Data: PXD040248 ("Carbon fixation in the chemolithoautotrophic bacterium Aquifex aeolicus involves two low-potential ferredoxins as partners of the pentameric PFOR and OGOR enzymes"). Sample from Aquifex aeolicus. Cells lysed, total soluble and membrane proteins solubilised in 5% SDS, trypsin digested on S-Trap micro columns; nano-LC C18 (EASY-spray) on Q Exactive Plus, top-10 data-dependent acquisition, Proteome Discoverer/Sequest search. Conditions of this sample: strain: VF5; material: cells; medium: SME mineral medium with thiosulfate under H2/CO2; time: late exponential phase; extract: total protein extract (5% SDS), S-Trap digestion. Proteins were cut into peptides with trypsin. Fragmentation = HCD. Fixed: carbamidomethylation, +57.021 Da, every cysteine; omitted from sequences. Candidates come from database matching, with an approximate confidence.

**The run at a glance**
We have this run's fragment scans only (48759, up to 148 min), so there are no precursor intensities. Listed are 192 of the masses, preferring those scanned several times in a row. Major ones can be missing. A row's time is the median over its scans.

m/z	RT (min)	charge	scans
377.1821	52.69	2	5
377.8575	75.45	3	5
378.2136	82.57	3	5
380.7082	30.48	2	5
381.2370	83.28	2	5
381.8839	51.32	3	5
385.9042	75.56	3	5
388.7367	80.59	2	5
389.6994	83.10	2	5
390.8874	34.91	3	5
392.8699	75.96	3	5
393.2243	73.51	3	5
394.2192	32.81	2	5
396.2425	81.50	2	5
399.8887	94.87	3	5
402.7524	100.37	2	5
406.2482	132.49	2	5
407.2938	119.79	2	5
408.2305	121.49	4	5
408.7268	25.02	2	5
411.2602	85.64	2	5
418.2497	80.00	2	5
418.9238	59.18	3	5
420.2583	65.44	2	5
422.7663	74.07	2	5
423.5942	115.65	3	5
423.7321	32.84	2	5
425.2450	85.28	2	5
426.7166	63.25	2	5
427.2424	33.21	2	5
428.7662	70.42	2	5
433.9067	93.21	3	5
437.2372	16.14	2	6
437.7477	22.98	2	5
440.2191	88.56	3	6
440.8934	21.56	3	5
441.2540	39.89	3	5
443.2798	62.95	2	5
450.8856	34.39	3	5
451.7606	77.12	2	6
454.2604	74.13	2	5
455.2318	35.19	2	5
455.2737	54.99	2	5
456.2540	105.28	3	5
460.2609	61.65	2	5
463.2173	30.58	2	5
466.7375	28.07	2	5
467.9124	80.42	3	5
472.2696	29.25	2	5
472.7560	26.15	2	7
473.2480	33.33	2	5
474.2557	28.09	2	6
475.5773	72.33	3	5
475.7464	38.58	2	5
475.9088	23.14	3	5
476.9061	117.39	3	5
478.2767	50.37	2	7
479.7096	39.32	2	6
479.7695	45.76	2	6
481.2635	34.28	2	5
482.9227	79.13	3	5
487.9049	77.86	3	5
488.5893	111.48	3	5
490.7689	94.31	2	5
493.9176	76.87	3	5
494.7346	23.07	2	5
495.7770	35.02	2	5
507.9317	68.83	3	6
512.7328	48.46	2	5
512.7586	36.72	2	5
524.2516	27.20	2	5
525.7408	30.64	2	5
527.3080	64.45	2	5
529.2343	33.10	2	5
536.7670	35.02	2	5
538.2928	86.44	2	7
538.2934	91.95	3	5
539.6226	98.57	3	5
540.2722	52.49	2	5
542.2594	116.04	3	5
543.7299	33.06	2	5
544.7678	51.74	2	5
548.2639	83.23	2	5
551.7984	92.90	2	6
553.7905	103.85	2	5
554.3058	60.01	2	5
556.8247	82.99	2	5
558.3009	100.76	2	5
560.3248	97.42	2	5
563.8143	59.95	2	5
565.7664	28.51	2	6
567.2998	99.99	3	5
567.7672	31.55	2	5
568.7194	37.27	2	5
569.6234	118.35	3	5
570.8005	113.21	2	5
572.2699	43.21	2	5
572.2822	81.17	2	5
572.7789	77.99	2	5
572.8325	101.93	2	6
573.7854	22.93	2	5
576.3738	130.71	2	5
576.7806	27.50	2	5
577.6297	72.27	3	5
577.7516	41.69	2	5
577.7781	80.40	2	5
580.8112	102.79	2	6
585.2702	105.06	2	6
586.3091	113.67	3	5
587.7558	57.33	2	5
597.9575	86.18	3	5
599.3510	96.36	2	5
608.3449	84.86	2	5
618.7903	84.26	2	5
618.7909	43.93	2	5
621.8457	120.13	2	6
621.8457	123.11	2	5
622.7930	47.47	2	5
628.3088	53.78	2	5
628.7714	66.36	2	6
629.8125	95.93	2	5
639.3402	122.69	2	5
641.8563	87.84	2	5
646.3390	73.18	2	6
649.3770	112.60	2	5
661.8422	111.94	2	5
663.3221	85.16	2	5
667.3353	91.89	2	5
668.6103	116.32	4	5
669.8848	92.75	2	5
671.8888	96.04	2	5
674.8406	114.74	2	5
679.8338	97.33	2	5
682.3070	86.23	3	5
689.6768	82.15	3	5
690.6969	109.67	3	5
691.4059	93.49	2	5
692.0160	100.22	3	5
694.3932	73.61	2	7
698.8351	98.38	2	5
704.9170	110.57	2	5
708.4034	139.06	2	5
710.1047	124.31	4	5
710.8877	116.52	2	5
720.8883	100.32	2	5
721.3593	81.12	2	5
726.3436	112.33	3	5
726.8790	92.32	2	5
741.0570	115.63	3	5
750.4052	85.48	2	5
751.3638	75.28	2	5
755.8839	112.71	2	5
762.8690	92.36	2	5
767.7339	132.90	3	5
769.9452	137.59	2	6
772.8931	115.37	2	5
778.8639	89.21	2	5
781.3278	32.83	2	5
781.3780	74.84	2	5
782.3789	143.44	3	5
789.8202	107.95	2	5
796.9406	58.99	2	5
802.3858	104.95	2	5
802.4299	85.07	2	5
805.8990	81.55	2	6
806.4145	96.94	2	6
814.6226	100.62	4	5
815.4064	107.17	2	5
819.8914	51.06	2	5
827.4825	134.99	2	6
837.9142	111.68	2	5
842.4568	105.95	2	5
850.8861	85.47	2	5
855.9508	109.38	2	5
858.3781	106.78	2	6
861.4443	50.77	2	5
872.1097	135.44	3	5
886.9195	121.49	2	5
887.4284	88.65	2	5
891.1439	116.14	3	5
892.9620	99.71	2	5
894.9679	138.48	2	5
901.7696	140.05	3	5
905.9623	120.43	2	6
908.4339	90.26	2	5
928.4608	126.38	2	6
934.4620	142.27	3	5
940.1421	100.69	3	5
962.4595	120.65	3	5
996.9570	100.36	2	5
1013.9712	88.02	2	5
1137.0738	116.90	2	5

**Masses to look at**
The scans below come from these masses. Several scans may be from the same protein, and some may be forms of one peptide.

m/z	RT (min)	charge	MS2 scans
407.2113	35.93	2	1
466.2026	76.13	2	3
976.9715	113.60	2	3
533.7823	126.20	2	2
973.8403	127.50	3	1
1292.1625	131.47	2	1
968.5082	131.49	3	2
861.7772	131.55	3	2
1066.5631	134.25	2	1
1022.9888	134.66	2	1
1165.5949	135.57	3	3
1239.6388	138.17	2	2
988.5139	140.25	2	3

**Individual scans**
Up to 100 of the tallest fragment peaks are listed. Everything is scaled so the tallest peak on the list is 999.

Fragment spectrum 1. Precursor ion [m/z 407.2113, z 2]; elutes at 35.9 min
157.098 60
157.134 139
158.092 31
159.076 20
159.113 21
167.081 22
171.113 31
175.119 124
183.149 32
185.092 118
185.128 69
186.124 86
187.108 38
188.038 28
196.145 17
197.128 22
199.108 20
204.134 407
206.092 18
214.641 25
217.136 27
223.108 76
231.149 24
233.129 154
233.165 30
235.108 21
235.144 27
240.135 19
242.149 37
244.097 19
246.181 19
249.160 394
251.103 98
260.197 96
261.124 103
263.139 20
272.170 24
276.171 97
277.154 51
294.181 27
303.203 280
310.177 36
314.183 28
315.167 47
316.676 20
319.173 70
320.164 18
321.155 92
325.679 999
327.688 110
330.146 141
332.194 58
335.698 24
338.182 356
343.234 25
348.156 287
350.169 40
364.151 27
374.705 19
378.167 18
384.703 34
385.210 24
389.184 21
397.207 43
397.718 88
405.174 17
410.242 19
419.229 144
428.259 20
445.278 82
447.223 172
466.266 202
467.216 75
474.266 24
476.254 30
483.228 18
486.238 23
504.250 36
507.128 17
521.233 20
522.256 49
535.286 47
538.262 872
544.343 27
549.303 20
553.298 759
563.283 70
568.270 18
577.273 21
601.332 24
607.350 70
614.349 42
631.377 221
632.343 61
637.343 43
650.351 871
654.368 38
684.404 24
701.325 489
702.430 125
Best candidate: YPSYVGK (confident)
Peaks accounted for: 157.098 (internal VG), 167.081 (internal PS-H2O), 185.092 (internal PS), 186.124 (y2-H2O), 187.108 (y2-NH3), 204.134 (y2), 223.108 (internal SY-CO), 233.129 (a2), 235.144 (internal YV-CO), 251.103 (internal SY), 261.124 (b2), 263.139 (internal YV), 277.154 (y5++), 303.203 (y3), 316.676 (y6-H2O++), 320.164 (a3), 325.679 (y6++), 330.146 (b3-H2O), 348.156 (b3), 350.169 (internal SYV), 447.223 (internal PSYV), 466.266 (y4), 535.286 (y5-H2O), 553.298 (y5), 632.343 (y6-H2O), 650.351 (y6)

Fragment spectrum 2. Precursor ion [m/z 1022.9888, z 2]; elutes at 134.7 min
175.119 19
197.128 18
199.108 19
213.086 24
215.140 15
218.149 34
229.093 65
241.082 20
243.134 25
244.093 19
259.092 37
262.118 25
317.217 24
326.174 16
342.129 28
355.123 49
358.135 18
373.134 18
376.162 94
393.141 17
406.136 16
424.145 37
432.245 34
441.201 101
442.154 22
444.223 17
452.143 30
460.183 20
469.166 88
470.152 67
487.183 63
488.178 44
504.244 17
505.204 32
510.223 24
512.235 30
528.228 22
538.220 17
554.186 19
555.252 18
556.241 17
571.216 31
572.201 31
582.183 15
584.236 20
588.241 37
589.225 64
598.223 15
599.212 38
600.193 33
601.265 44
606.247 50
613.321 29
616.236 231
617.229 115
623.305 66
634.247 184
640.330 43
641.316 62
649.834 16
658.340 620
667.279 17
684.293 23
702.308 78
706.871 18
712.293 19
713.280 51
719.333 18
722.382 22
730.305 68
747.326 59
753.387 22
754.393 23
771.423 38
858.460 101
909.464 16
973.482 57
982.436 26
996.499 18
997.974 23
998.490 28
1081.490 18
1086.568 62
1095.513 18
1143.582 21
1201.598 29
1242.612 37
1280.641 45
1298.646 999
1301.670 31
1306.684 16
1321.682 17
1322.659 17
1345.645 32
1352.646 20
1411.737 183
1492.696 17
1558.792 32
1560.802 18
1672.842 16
Best candidate: EENNFLPDLDSIPEDVAK (confident)
Peaks accounted for: 213.086 (internal PD), 218.149 (y2), 229.093 (internal NN), 241.082 (b2-H2O), 244.093 (internal EN), 259.092 (b2), 262.118 (internal NF), 317.217 (y3), 342.129 (internal PED), 355.123 (b3-H2O), 358.135 (internal ENN), 373.134 (b3), 376.162 (internal NNF), 432.245 (y4), 441.201 (internal PDLD), 469.166 (b4-H2O), 470.152 (b4-NH3), 487.183 (b4), 505.204 (internal ENNF), 512.235 (internal PEDVA), 528.228 (internal PDLDS), 606.247 (a5), 616.236 (b5-H2O), 634.247 (b5), 640.330 (y6-H2O), 641.316 (y6-NH3), 649.834 (y12++), 658.340 (y6), 719.333 (a6), 730.305 (b6-NH3), 747.326 (b6), 754.393 (y7-NH3), 771.423 (y7), 858.460 (y8), 973.482 (y9), 1086.568 (y10), 1201.598 (y11), 1280.641 (y12-H2O), 1298.646 (y12), 1411.737 (y13), 1558.792 (y14), 1672.842 (y15)

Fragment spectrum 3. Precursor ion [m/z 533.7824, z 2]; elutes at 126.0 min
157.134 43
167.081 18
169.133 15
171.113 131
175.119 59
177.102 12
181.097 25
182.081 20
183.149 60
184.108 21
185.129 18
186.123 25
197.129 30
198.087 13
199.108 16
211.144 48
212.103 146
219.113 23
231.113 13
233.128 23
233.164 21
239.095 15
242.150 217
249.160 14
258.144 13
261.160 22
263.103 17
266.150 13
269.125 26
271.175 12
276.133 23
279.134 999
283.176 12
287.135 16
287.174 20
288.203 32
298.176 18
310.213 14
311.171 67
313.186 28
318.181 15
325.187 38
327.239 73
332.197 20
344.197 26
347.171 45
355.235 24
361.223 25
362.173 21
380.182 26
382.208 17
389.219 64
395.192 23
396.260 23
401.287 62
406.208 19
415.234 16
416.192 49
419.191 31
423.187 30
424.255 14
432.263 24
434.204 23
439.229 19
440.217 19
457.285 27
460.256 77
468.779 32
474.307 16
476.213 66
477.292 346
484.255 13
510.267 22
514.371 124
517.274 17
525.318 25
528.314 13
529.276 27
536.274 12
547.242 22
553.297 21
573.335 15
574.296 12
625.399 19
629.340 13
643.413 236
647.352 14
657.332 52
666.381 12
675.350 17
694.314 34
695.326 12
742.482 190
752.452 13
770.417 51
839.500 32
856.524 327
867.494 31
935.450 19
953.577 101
Best candidate: IGAIFAGGTPY (confident)
Peaks accounted for: 171.113 (b2), 182.081 (y1), 242.150 (b3), 276.133 (internal FAG), 279.134 (y2), 287.135 (internal AGGT), 327.239 (a4), 332.197 (internal AIF), 355.235 (b4), 362.173 (y3-H2O), 380.182 (y3), 389.219 (internal GAIF), 419.191 (y4-H2O), 476.213 (y5-H2O), 573.335 (b6), 694.314 (y7-H2O), 770.417 (b9-H2O)

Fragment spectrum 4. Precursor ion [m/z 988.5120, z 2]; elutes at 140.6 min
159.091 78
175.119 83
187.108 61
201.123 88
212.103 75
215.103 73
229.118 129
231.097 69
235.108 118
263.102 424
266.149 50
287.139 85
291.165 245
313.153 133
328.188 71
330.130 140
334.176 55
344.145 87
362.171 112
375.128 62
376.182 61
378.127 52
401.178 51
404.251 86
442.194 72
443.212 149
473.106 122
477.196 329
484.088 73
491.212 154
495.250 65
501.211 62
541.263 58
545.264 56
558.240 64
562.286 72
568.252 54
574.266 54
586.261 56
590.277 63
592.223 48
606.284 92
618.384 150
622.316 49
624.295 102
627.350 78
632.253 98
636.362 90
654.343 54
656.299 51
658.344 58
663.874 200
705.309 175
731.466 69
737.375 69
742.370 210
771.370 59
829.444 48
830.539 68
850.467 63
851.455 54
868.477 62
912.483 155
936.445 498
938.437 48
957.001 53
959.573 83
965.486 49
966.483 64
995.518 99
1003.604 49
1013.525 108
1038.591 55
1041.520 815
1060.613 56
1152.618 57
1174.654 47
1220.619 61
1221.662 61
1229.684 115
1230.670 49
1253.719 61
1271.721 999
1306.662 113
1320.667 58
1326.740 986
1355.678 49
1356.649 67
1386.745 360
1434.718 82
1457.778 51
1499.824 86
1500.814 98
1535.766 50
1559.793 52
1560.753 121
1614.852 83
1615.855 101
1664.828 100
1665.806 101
Best candidate: FDVDLDPNTEVITLIGSK (confident)
Peaks accounted for: 235.108 (a2), 263.102 (b2), 291.165 (y3), 328.188 (internal VDL), 330.130 (internal DVD), 334.176 (a3), 344.145 (internal DLD), 362.171 (b3), 404.251 (y4), 442.194 (internal PNTE), 443.212 (internal DVDL), 477.196 (b4), 541.263 (internal PNTEV), 562.286 (a5), 590.277 (b5), 618.384 (y6), 627.350 (y12-H2O++), 636.362 (y12++), 654.343 (internal PNTEVI), 705.309 (b6), 731.466 (y7), 830.539 (y8), 959.573 (y9), 1060.613 (y10), 1174.654 (y11), 1253.719 (y12-H2O), 1271.721 (y12), 1386.745 (y13), 1499.824 (y14), 1500.814 (y14 isotope), 1614.852 (y15), 1615.855 (y15 isotope)

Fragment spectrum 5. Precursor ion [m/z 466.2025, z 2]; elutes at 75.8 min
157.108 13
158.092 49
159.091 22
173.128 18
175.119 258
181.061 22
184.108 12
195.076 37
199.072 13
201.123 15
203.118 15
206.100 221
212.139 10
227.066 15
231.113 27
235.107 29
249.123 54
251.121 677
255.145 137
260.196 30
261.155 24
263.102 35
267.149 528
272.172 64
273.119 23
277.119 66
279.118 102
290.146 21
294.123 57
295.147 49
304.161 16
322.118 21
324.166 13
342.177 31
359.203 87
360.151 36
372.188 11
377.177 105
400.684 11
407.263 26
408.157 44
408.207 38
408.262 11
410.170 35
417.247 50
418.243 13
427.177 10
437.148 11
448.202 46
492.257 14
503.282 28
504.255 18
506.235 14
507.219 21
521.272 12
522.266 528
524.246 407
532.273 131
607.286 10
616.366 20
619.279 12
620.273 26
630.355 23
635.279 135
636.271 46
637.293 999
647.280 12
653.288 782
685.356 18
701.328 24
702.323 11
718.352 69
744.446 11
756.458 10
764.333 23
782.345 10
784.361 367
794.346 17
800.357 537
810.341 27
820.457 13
Best candidate: MFEFSDR (confident)
Peaks accounted for: 157.108 (y1-H2O), 158.092 (y1-NH3), 175.119 (y1), 235.107 (internal FS), 249.123 (internal FE-CO), 251.121 (a2), 273.119 (y2-NH3), 277.119 (internal FE), 279.118 (b2), 290.146 (y2), 360.151 (y3-NH3), 377.177 (y3), 400.684 (y6++), 408.157 (b3), 506.235 (y4-H2O), 507.219 (y4-NH3), 524.246 (y4), 635.279 (y5-H2O), 653.288 (y5), 782.345 (y6-H2O), 800.357 (y6)
Probable second peptide in the scan: FFDYSPR, 2+, precursor 466.22. Ions: 272.172 (y2), 295.147 (b2), 359.203 (y3), 410.170 (b3), 522.266 (y4), 637.293 (y5), 784.361 (y6)

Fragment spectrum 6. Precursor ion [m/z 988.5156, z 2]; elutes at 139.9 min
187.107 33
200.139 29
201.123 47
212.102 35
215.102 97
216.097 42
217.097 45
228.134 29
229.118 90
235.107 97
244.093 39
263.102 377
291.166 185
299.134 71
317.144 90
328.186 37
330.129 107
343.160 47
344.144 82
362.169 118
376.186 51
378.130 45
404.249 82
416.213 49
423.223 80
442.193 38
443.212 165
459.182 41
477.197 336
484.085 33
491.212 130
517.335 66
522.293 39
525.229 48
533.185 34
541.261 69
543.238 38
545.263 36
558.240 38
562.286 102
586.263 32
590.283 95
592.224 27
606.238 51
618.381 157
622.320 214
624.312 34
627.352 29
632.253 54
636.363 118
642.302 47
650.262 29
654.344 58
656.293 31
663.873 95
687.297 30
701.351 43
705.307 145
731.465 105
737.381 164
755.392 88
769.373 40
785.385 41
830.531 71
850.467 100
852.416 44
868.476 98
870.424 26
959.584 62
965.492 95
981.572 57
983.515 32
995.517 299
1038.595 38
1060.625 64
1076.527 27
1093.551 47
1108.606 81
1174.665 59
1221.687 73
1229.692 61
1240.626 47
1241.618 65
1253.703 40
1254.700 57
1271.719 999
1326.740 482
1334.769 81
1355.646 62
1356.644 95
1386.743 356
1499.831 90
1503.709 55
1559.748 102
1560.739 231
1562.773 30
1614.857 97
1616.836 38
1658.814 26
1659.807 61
Same precursor as scan 4. The peaks in common include that scan's y9, y10, y11, y12, y12++, y13, y14 and y15.
Best candidate: FDVDLDPNTEVITLIGSK (confident)
Peaks accounted for: 187.107 (internal DV-CO), 201.123 (internal DL-CO), 212.102 (internal PN), 215.102 (internal DV), 216.097 (internal NT), 229.118 (internal DL), 235.107 (a2), 263.102 (b2), 291.166 (y3), 328.186 (internal VDL), 330.129 (internal DVD), 344.144 (internal DLD), 362.169 (b3), 404.249 (y4), 442.193 (internal PNTE), 443.212 (internal DVDL), 459.182 (b4-H2O), 477.197 (b4), 517.335 (y5), 541.261 (internal PNTEV), 562.286 (a5), 590.283 (b5), 618.381 (y6), 627.352 (y12-H2O++), 636.363 (y12++), 654.344 (internal PNTEVI), 687.297 (b6-H2O), 705.307 (b6), 731.465 (y7), 830.531 (y8), 959.584 (y9), 1060.625 (y10), 1174.665 (y11), 1253.703 (y12-H2O), 1254.700 (y12-NH3), 1271.719 (y12), 1386.743 (y13), 1499.831 (y14), 1614.857 (y15)
Probable second peptide in the scan: TSQVGFDFQDISQVFEK, 2+, precursor 987.98. Ions: 317.144 (b3), 416.213 (b4), 423.223 (y3), 522.293 (y4), 737.381 (y6), 850.467 (y7), 965.492 (y8), 1093.551 (y9), 1240.626 (y10), 1355.646 (y11), 1658.814 (y14)

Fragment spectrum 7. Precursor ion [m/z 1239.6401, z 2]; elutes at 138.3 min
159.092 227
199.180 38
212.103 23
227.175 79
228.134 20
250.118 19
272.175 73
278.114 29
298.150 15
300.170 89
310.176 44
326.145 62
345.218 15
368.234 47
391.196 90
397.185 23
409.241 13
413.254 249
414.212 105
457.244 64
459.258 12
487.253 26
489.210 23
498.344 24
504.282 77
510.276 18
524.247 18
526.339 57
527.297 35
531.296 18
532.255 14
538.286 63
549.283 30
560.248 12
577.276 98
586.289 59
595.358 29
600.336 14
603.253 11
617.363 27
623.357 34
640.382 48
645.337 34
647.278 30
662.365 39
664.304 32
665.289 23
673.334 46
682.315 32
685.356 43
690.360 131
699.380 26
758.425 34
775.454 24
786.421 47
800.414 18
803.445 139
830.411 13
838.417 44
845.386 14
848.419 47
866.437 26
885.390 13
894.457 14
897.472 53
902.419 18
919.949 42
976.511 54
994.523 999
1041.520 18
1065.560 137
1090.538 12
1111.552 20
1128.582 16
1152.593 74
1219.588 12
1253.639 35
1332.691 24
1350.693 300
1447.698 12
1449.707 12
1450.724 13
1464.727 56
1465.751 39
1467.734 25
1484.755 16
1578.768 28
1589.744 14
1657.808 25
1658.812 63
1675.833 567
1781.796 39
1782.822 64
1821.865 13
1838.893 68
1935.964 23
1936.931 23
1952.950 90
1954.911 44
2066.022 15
Best candidate: IIWINYPNNPTSAPPTLEFYK (confident)
Peaks accounted for: 159.092 (immonium W), 199.180 (a2), 212.103 (internal PN), 227.175 (b2), 228.134 (internal IN), 250.118 (internal NY-CO), 272.175 (internal IW-CO), 278.114 (internal NY), 300.170 (internal IW), 310.176 (y2), 326.145 (internal PNN), 391.196 (internal INY), 413.254 (b3), 414.212 (internal WIN), 457.244 (y3), 489.210 (internal NYPN), 498.344 (a4), 524.247 (internal PNNPT), 526.339 (b4), 527.297 (internal IWIN), 538.286 (internal PPTLE), 577.276 (internal WINY), 586.289 (y4), 623.357 (b5-NH3), 640.382 (b5), 685.356 (internal PPTLEF), 775.454 (a6), 786.421 (b6-NH3), 800.414 (y6), 803.445 (b6), 838.417 (y15++), 897.472 (y7), 919.949 (y16++), 976.511 (y8-H2O), 994.523 (y8), 1065.560 (y9), 1111.552 (b9-NH3), 1128.582 (b9), 1152.593 (y10), 1253.639 (y11), 1332.691 (y12-H2O), 1350.693 (y12), 1447.698 (y13-NH3), 1464.727 (y13), 1467.734 (b13-NH3), 1484.755 (b13), 1578.768 (y14), 1657.808 (y15-H2O), 1658.812 (y15-NH3), 1675.833 (y15), 1821.865 (y16-NH3), 1838.893 (y16), 1952.950 (y17), 2066.022 (y18)

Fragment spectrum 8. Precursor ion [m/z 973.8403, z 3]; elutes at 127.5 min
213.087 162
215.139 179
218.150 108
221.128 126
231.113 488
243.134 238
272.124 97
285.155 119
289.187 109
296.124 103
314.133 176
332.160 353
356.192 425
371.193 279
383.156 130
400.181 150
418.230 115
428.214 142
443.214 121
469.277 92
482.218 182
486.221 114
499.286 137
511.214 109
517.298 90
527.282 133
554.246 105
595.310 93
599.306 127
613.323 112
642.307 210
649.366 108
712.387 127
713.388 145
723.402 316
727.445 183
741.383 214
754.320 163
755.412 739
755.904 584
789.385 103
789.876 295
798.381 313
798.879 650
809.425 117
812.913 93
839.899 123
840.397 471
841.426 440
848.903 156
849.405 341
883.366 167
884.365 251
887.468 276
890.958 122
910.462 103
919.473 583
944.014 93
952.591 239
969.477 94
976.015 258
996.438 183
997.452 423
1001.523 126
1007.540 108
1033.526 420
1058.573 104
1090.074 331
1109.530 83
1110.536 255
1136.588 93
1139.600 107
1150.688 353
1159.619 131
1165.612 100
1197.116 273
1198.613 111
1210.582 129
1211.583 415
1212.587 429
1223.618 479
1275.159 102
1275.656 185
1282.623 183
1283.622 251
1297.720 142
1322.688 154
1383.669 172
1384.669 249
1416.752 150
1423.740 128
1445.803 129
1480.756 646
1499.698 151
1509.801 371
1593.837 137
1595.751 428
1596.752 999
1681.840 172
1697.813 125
Best candidate: IEQGVDVIDLGVGDPDM[Oxidation]PTPKPIVEAAK (confident)
Peaks accounted for: 215.139 (a2), 218.150 (y2), 243.134 (b2), 272.124 (internal GVD), 285.155 (internal QGV), 289.187 (y3), 371.193 (b3), 400.181 (internal QGVD), 418.230 (y4), 428.214 (b4), 443.214 (internal DVID), 499.286 (y5-H2O), 517.298 (y5), 527.282 (b5), 642.307 (b6), 649.366 (y12++), 713.388 (a7), 723.402 (y14-CH4SO++), 741.383 (b7), 755.412 (y14++), 809.425 (y16-CH4SO++), 812.913 (y15++), 841.426 (y16++), 887.468 (y18-CH4SO++), 890.958 (y17++), 910.462 (y18-H2O++), 919.473 (y18++), 944.014 (y19-CH4SO++), 952.591 (y9), 976.015 (y19++), 1001.523 (y20-CH4SO++), 1033.526 (y20++), 1090.074 (y21++), 1139.600 (b11), 1150.688 (y11), 1197.116 (y23++), 1275.159 (y25++), 1275.656 (y25++ isotope), 1297.720 (y12), 1445.803 (y14-CH4SO), 1509.801 (y14), 1681.840 (y16)
Probable second peptide in the scan: FTTPDTATLLEAEDYEK, 2+, precursor 972.45. Ions: 554.246 (y4), 883.366 (y7), 1109.530 (y9), 1210.582 (y10)

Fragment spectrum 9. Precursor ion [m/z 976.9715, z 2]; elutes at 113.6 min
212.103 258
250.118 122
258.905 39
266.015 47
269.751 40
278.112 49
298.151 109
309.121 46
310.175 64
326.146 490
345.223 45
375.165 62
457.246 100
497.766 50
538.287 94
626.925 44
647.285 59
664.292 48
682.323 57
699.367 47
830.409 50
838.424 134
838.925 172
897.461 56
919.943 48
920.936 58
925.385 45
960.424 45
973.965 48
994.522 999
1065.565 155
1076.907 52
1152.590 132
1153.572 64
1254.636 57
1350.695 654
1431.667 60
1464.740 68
Against scan 7, this peptide measures about 525.34 Da lighter. Recurring here: scan 7's y7, y8, y9, y10, y12, y13, y15++ and y16++. Moved by the same mass: scan 7's b6 to 278.112 (b2 here).
Best candidate: NYPNNPTSAPPTLEFYK (confident)
Peaks accounted for: 212.103 (internal PN), 250.118 (a2), 278.112 (b2), 310.175 (y2), 326.146 (internal PNN), 375.165 (b3), 457.246 (y3), 497.766 (y8++), 538.287 (internal PPTLE), 699.367 (y5), 838.424 (y15++), 838.925 (y15++ isotope), 897.461 (y7), 919.943 (y16++), 994.522 (y8), 1065.565 (y9), 1152.590 (y10), 1350.695 (y12), 1464.740 (y13)

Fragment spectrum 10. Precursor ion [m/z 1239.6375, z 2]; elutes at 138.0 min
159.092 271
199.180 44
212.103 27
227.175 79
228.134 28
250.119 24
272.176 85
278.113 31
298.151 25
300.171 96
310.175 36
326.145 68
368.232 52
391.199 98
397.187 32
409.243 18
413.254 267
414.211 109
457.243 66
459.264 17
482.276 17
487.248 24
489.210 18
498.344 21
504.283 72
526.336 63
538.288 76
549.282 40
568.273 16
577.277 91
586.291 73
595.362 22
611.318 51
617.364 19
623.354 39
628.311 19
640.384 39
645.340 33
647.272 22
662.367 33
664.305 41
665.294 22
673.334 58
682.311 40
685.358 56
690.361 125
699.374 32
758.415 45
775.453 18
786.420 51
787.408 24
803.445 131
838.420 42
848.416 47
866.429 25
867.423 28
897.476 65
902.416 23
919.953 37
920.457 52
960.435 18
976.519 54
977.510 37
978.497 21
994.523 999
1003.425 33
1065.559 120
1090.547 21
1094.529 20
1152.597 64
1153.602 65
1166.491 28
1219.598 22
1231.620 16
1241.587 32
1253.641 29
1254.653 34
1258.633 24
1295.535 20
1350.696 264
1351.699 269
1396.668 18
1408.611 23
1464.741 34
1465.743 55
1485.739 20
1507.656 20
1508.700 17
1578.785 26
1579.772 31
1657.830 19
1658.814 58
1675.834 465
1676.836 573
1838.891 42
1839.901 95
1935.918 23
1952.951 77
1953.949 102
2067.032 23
Same precursor as scan 7 and at about the same time. The peaks in common include scan 7's y12, y13, y14, y15, y15++, y16, y16++ and y17.
Best candidate: IIWINYPNNPTSAPPTLEFYK (confident)
Peaks accounted for: 159.092 (immonium W), 199.180 (a2), 212.103 (internal PN), 227.175 (b2), 228.134 (internal IN), 250.119 (internal NY-CO), 272.176 (internal IW-CO), 278.113 (internal NY), 300.171 (internal IW), 310.175 (y2), 326.145 (internal PNN), 391.199 (internal INY), 409.243 (internal PPTL), 413.254 (b3), 414.211 (internal WIN), 457.243 (y3), 489.210 (internal NYPN), 498.344 (a4), 526.336 (b4), 538.288 (internal PPTLE), 568.273 (y4-H2O), 577.277 (internal WINY), 586.291 (y4), 623.354 (b5-NH3), 640.384 (b5), 685.358 (internal PPTLEF), 699.374 (y5), 775.453 (a6), 786.420 (b6-NH3), 803.445 (b6), 838.420 (y15++), 897.476 (y7), 919.953 (y16++), 920.457 (y16++ isotope), 976.519 (y8-H2O), 977.510 (y8-NH3), 994.523 (y8), 1065.559 (y9), 1152.597 (y10), 1153.602 (y10 isotope), 1253.641 (y11), 1254.653 (y11 isotope), 1350.696 (y12), 1351.699 (y12 isotope), 1396.668 (b12-NH3), 1464.741 (y13), 1465.743 (y13 isotope), 1578.785 (y14), 1657.830 (y15-H2O), 1658.814 (y15-NH3), 1675.834 (y15), 1676.836 (y15 isotope), 1838.891 (y16), 1935.918 (y17-NH3), 1952.951 (y17), 1953.949 (y17 isotope)

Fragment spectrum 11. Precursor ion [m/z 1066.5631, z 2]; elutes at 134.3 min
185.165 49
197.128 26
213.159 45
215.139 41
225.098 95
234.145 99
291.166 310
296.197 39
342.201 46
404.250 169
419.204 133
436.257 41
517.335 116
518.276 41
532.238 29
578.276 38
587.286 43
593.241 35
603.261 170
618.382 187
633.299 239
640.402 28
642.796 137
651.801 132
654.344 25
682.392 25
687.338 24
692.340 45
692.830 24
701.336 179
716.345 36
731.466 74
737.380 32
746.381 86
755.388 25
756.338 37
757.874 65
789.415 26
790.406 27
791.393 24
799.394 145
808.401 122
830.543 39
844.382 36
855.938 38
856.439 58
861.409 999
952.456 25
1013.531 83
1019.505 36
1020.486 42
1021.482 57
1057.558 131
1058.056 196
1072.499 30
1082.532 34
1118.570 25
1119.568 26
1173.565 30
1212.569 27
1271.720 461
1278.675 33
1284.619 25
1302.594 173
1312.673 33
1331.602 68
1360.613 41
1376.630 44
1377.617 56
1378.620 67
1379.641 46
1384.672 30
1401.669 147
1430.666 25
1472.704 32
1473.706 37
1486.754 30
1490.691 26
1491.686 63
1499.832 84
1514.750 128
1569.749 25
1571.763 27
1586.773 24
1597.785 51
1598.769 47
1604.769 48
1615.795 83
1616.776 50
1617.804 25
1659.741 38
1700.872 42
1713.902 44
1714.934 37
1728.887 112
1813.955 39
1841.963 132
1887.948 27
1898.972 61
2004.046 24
Relative to scan 6, this peptide measures about 156.10 Da heavier. Recurring here: that scan's y3, y4, y5, y6, y7, y12 and y14. Moved by the same mass: that scan's b2 to 419.204 (b3 here), b3 to 518.276 (b4 here), b4 to 633.299 (b5 here), b5 to 746.381 (b6 here), b6 to 861.409 (b7 here).
Best candidate: RFDVDLDPNTEVITLIGSK (confident)
Peaks accounted for: 185.165 (internal VI-CO), 197.128 (internal IT-H2O), 213.159 (internal VI), 215.139 (internal IT), 234.145 (y2), 291.166 (y3), 342.201 (internal EVI), 404.250 (y4), 419.204 (b3), 517.335 (y5), 518.276 (b4), 578.276 (b10-H2O++), 618.382 (y6), 633.299 (b5), 642.796 (b11-H2O++), 651.801 (b11++), 654.344 (internal PNTEVI), 701.336 (b12++), 731.466 (y7), 746.381 (b6), 757.874 (b13++), 799.394 (b14-H2O++), 808.401 (b14++), 844.382 (b7-NH3), 855.938 (b15-H2O++), 856.439 (b15-H2O++ isotope), 861.409 (b7), 1057.558 (prec-H2O++), 1058.056 (prec-NH3++), 1072.499 (b9), 1271.720 (y12), 1302.594 (b11), 1401.669 (b12), 1486.754 (a13), 1499.832 (y14), 1514.750 (b13), 1597.785 (b14-H2O), 1598.769 (b14-NH3), 1615.795 (b14), 1728.887 (b15), 1841.963 (b16), 1898.972 (b17)
Probable second peptide in the scan: AFVVHGEGGIDEVSVEGETYVTEVSEEGIR, 3+, precursor 1065.18. Ions: 789.415 (y7), 1019.505 (y9), 1082.532 (b11), 1118.570 (y10)

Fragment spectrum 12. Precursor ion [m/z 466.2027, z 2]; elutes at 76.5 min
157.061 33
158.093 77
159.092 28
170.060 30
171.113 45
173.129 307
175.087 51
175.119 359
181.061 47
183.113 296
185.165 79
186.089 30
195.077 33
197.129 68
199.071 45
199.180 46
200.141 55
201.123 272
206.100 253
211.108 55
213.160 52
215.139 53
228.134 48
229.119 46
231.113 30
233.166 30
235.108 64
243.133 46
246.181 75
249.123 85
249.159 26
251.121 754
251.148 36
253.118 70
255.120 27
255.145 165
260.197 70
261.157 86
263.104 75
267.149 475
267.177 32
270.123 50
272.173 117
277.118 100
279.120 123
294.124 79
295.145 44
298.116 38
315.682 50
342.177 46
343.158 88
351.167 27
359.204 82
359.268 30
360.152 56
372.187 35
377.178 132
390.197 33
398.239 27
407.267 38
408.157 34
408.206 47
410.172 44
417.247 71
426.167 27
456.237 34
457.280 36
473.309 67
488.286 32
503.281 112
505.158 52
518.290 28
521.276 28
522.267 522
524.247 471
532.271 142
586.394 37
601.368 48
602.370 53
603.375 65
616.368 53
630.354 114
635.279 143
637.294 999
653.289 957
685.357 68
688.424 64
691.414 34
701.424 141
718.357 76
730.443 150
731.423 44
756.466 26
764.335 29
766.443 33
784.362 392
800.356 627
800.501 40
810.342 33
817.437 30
The same precursor as scan 5. The peaks in common include scan 5's b3, y1, y3, y4, y5 and y6.
Best candidate: MFEFSDR (confident)
Peaks accounted for: 158.093 (y1-NH3), 175.119 (y1), 251.121 (a2), 360.152 (y3-NH3), 377.178 (y3), 408.157 (b3), 524.247 (y4), 635.279 (y5-H2O), 653.289 (y5), 800.356 (y6)
Probable second peptide in the scan: FFDYSPR, 2+, precursor 466.22. Ions: 272.173 (y2), 295.145 (b2), 359.204 (y3), 410.172 (b3), 522.267 (y4), 637.294 (y5), 784.362 (y6)

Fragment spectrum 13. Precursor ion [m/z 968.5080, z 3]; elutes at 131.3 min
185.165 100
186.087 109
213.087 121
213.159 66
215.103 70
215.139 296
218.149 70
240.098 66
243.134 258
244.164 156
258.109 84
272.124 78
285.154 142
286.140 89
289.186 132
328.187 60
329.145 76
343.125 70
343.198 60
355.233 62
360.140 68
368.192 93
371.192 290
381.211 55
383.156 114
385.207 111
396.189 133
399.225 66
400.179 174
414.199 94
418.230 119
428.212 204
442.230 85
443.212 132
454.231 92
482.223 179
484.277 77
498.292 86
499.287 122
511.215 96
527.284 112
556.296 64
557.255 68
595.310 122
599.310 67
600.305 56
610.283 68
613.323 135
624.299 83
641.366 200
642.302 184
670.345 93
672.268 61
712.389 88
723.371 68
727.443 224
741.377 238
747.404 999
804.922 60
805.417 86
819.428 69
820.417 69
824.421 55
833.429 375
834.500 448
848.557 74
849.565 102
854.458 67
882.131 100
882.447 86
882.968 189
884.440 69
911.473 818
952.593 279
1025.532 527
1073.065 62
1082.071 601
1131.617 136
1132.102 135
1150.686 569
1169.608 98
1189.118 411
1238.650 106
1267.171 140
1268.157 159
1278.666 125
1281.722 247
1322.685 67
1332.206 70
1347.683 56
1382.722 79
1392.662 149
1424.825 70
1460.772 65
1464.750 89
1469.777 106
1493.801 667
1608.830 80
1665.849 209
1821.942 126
Against scan 8, the neutral mass is about 16.00 Da lighter. Shared peaks include scan 8's b4, b5, b6, b7, y2, y3, y4 and y11. Shifted by that mass, divided by the ion's charge: scan 8's y12 to 1281.722, y12++ to 641.366, y14 to 1493.801, y14++ to 747.404, y15++ to 804.922.
Best candidate: IEQGVDVIDLGVGDPDMPTPKPIVEAAK (confident)
Peaks accounted for: 185.165 (internal VI-CO), 186.087 (internal QG), 213.087 (internal DP), 213.159 (internal VI), 215.103 (internal VD), 215.139 (a2), 218.149 (y2), 240.098 (internal EQ-H2O), 243.134 (b2), 258.109 (internal EQ), 272.124 (internal GVD), 285.154 (internal QGV), 286.140 (internal DLG), 289.186 (y3), 328.187 (internal DVI), 329.145 (internal GVGD), 343.198 (a3), 371.192 (b3), 385.207 (internal DLGV), 399.225 (internal IDLG), 414.199 (internal EQGV), 418.230 (y4), 428.212 (b4), 443.212 (internal DVID), 499.287 (y5-H2O), 527.284 (b5), 624.299 (b6-H2O), 641.366 (y12++), 642.302 (b6), 723.371 (b7-H2O), 741.377 (b7), 747.404 (y14++), 804.922 (y15++), 805.417 (y15++ isotope), 824.421 (y16-H2O++), 833.429 (y16++), 854.458 (b8), 882.968 (y17++), 911.473 (y18++), 1025.532 (y20++), 1073.065 (y21-H2O++), 1082.071 (y21++), 1150.686 (y11), 1189.118 (y23++), 1238.650 (b12), 1267.171 (y25++), 1278.666 (b13-NH3), 1281.722 (y12), 1322.685 (y26-NH3++), 1493.801 (y14), 1608.830 (y15), 1665.849 (y16), 1821.942 (y18)

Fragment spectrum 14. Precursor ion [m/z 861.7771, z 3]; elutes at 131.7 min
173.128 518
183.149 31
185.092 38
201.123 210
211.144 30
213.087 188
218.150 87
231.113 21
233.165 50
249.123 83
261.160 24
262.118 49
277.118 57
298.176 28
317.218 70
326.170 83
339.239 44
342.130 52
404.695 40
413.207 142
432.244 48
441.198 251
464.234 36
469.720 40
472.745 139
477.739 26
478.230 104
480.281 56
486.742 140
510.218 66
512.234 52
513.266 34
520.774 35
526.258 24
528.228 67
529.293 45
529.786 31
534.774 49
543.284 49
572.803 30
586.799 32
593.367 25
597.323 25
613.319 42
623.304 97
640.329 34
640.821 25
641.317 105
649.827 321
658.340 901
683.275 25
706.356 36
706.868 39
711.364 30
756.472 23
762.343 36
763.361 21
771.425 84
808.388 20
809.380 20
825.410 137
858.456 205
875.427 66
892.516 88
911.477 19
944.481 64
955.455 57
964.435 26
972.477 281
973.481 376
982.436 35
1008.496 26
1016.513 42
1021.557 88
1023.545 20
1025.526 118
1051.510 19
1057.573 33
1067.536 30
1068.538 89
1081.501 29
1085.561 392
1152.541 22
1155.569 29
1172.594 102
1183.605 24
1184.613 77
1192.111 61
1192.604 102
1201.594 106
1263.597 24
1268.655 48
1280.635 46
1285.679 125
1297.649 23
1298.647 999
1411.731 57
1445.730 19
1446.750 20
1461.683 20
Compared with scan 2, this peptide measures about 538.35 Da heavier. Shared peaks include that scan's y6, y7, y8, y9, y11, y12, y12++ and y13. Moved by the same mass: that scan's b3 to 911.477 (b8 here), b4 to 1025.526 (b9 here), b5 to 1172.594 (b10 here), b6 to 1285.679 (b11 here).
Best candidate: TVPLKEENNFLPDLDSIPEDVAK (confident)
Peaks accounted for: 173.128 (a2), 183.149 (internal PL-CO), 185.092 (internal PD-CO), 201.123 (b2), 211.144 (internal PL), 213.087 (internal PD), 218.150 (y2), 233.165 (internal FL-CO), 261.160 (internal FL), 262.118 (internal NF), 298.176 (b3), 317.218 (y3), 326.170 (internal LPD), 339.239 (internal PLK), 342.130 (internal PED), 432.244 (y4), 441.198 (internal PDLD), 512.234 (internal PEDVA), 513.266 (b9++), 528.228 (internal PDLDS), 586.799 (b10++), 597.323 (internal PLKEE), 640.329 (y6-H2O), 640.821 (y12-H2O++), 641.317 (y6-NH3), 649.827 (y12++), 658.340 (y6), 711.364 (internal PLKEEN), 771.425 (y7), 858.456 (y8), 911.477 (b8), 973.481 (y9), 1008.496 (b9-NH3), 1025.526 (b9), 1067.536 (b19-H2O++), 1155.569 (b10-NH3), 1172.594 (b10), 1192.111 (y21++), 1192.604 (y21++ isotope), 1201.594 (y11), 1268.655 (b11-NH3), 1280.635 (y12-H2O), 1285.679 (b11), 1298.647 (y12), 1411.731 (y13)

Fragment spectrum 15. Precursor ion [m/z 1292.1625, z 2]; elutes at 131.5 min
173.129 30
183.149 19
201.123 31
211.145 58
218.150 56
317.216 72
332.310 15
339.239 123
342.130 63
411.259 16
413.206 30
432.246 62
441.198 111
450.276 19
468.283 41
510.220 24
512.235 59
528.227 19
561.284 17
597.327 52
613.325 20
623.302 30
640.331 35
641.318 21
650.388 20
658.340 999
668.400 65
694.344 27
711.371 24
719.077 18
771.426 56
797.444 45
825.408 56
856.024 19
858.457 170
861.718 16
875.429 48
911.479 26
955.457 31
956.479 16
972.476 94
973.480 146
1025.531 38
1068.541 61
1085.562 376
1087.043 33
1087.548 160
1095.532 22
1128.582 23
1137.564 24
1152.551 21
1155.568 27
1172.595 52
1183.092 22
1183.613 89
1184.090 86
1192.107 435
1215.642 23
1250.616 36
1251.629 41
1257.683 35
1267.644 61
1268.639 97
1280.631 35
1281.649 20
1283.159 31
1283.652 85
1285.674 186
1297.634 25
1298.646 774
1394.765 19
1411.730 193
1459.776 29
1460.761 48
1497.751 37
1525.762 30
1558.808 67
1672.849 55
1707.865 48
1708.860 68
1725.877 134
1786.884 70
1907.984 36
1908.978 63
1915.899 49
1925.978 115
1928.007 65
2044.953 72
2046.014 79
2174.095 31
Same neutral mass as scan 14, in a different charge state and at about the same time. The peaks in common include scan 14's y4, y6, y7, y8, y9, y12, y13 and y21++.
Best candidate: TVPLKEENNFLPDLDSIPEDVAK (confident)
Peaks accounted for: 173.129 (a2), 183.149 (internal PL-CO), 201.123 (b2), 211.145 (internal PL), 218.150 (y2), 317.216 (y3), 339.239 (internal PLK), 342.130 (internal PED), 411.259 (b4), 432.246 (y4), 441.198 (internal PDLD), 468.283 (internal PLKE), 512.235 (internal PEDVA), 528.227 (internal PDLDS), 561.284 (y5), 597.327 (internal PLKEE), 640.331 (y6-H2O), 641.318 (y6-NH3), 650.388 (b6-H2O), 658.340 (y6), 668.400 (b6), 711.371 (internal PLKEEN), 771.426 (y7), 797.444 (b7), 858.457 (y8), 911.479 (b8), 955.457 (y9-H2O), 973.480 (y9), 1025.531 (b9), 1068.541 (y10-H2O), 1087.043 (y19++), 1155.568 (b10-NH3), 1172.595 (b10), 1183.092 (y21-H2O++), 1183.613 (b21++), 1192.107 (y21++), 1257.683 (a11), 1267.644 (b11-H2O), 1268.639 (b11-NH3), 1280.631 (y12-H2O), 1283.159 (prec-H2O++), 1283.652 (prec-NH3++), 1285.674 (b11), 1298.646 (y12), 1411.730 (y13), 1497.751 (b13), 1558.808 (y14), 1672.849 (y15), 1707.865 (b15-H2O), 1708.860 (b15-NH3), 1725.877 (b15), 1786.884 (y16), 1907.984 (b17-H2O), 1908.978 (b17-NH3), 1915.899 (y17), 1925.978 (b17), 2044.953 (y18)

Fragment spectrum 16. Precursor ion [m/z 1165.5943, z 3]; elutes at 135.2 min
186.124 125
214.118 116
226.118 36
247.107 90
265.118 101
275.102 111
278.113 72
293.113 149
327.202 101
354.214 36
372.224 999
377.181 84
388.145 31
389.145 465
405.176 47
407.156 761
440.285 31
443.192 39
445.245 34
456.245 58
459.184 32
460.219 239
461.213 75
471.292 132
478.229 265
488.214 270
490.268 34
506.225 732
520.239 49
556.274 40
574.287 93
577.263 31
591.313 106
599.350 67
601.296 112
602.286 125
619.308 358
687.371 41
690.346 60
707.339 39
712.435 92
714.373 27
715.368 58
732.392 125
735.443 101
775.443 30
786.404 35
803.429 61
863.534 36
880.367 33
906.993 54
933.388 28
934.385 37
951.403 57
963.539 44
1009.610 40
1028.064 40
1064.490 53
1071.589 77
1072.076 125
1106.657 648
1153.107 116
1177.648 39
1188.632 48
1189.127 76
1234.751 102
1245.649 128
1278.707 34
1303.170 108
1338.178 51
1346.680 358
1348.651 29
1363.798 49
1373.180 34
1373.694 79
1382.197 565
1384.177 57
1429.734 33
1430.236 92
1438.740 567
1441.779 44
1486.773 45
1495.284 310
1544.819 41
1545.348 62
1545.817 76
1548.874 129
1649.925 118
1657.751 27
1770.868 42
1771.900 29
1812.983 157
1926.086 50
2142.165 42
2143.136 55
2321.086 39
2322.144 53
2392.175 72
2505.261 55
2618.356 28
Best candidate: EYNVIIASDNAYSEIYTGQEKPPSILQVPGAK (confident)
Peaks accounted for: 186.124 (internal NV-CO), 214.118 (internal NV), 226.118 (internal PGA), 265.118 (a2), 275.102 (b2-H2O), 278.113 (internal YN), 293.113 (b2), 327.202 (internal NVI), 354.214 (y4-H2O), 372.224 (y4), 377.181 (internal YNV), 388.145 (internal ASDN), 389.145 (b3-H2O), 407.156 (b3), 440.285 (internal NVII), 471.292 (y5), 478.229 (a4), 488.214 (b4-H2O), 490.268 (internal YNVI), 506.225 (b4), 591.313 (a5), 599.350 (y6), 601.296 (b5-H2O), 602.286 (b5-NH3), 619.308 (b5), 712.435 (y7), 715.368 (b6-NH3), 732.392 (b6), 786.404 (b7-NH3), 803.429 (b7), 906.993 (y17++), 963.539 (y18++), 1009.610 (y10), 1028.064 (y19++), 1106.657 (y11), 1153.107 (y21++), 1188.632 (y22++), 1189.127 (y22++ isotope), 1234.751 (y12), 1245.649 (y23++), 1303.170 (y24++), 1346.680 (y25++), 1363.798 (y13), 1373.180 (y26-H2O++), 1373.694 (y26-NH3++), 1382.197 (y26++), 1429.734 (y27-H2O++), 1430.236 (y27-NH3++), 1438.740 (y27++), 1486.773 (y28-NH3++), 1495.284 (y28++), 1544.819 (y29++), 1548.874 (y15), 1649.925 (y16), 1812.983 (y17), 1926.086 (y18), 2142.165 (y20)

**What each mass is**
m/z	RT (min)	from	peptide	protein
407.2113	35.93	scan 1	YPSYVGK	dapL
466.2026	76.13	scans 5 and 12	MFEFSDR	dapL
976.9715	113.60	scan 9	NYPNNPTSAPPTLEFYK	dapL
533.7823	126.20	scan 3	IGAIFAGGTPY	dapL
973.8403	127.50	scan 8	IEQGVDVIDLGVGDPDM[Oxidation]PTPKPIVEAAK	dapL
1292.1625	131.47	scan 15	TVPLKEENNFLPDLDSIPEDVAK	dapL
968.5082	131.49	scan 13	IEQGVDVIDLGVGDPDMPTPKPIVEAAK	dapL
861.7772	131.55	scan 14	TVPLKEENNFLPDLDSIPEDVAK	dapL
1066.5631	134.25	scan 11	RFDVDLDPNTEVITLIGSK	dapL
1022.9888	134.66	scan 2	EENNFLPDLDSIPEDVAK	dapL
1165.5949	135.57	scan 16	EYNVIIASDNAYSEIYTGQEKPPSILQVPGAK	dapL
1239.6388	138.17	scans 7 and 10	IIWINYPNNPTSAPPTLEFYK	dapL
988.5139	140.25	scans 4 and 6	FDVDLDPNTEVITLIGSK	dapL

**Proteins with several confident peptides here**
- Scans 1, 2, 3, 4, 5, 6, 7, 8, 9, 10, 11, 12, 13, 14, 15 and 16: 11 peptides of LL-diaminopimelate aminotransferase (dapL, O66630). These scans cover residues 1-7, 27-54, 65-71, 85-103, 132-165, 169-189 and 197-228 of its 387 residues.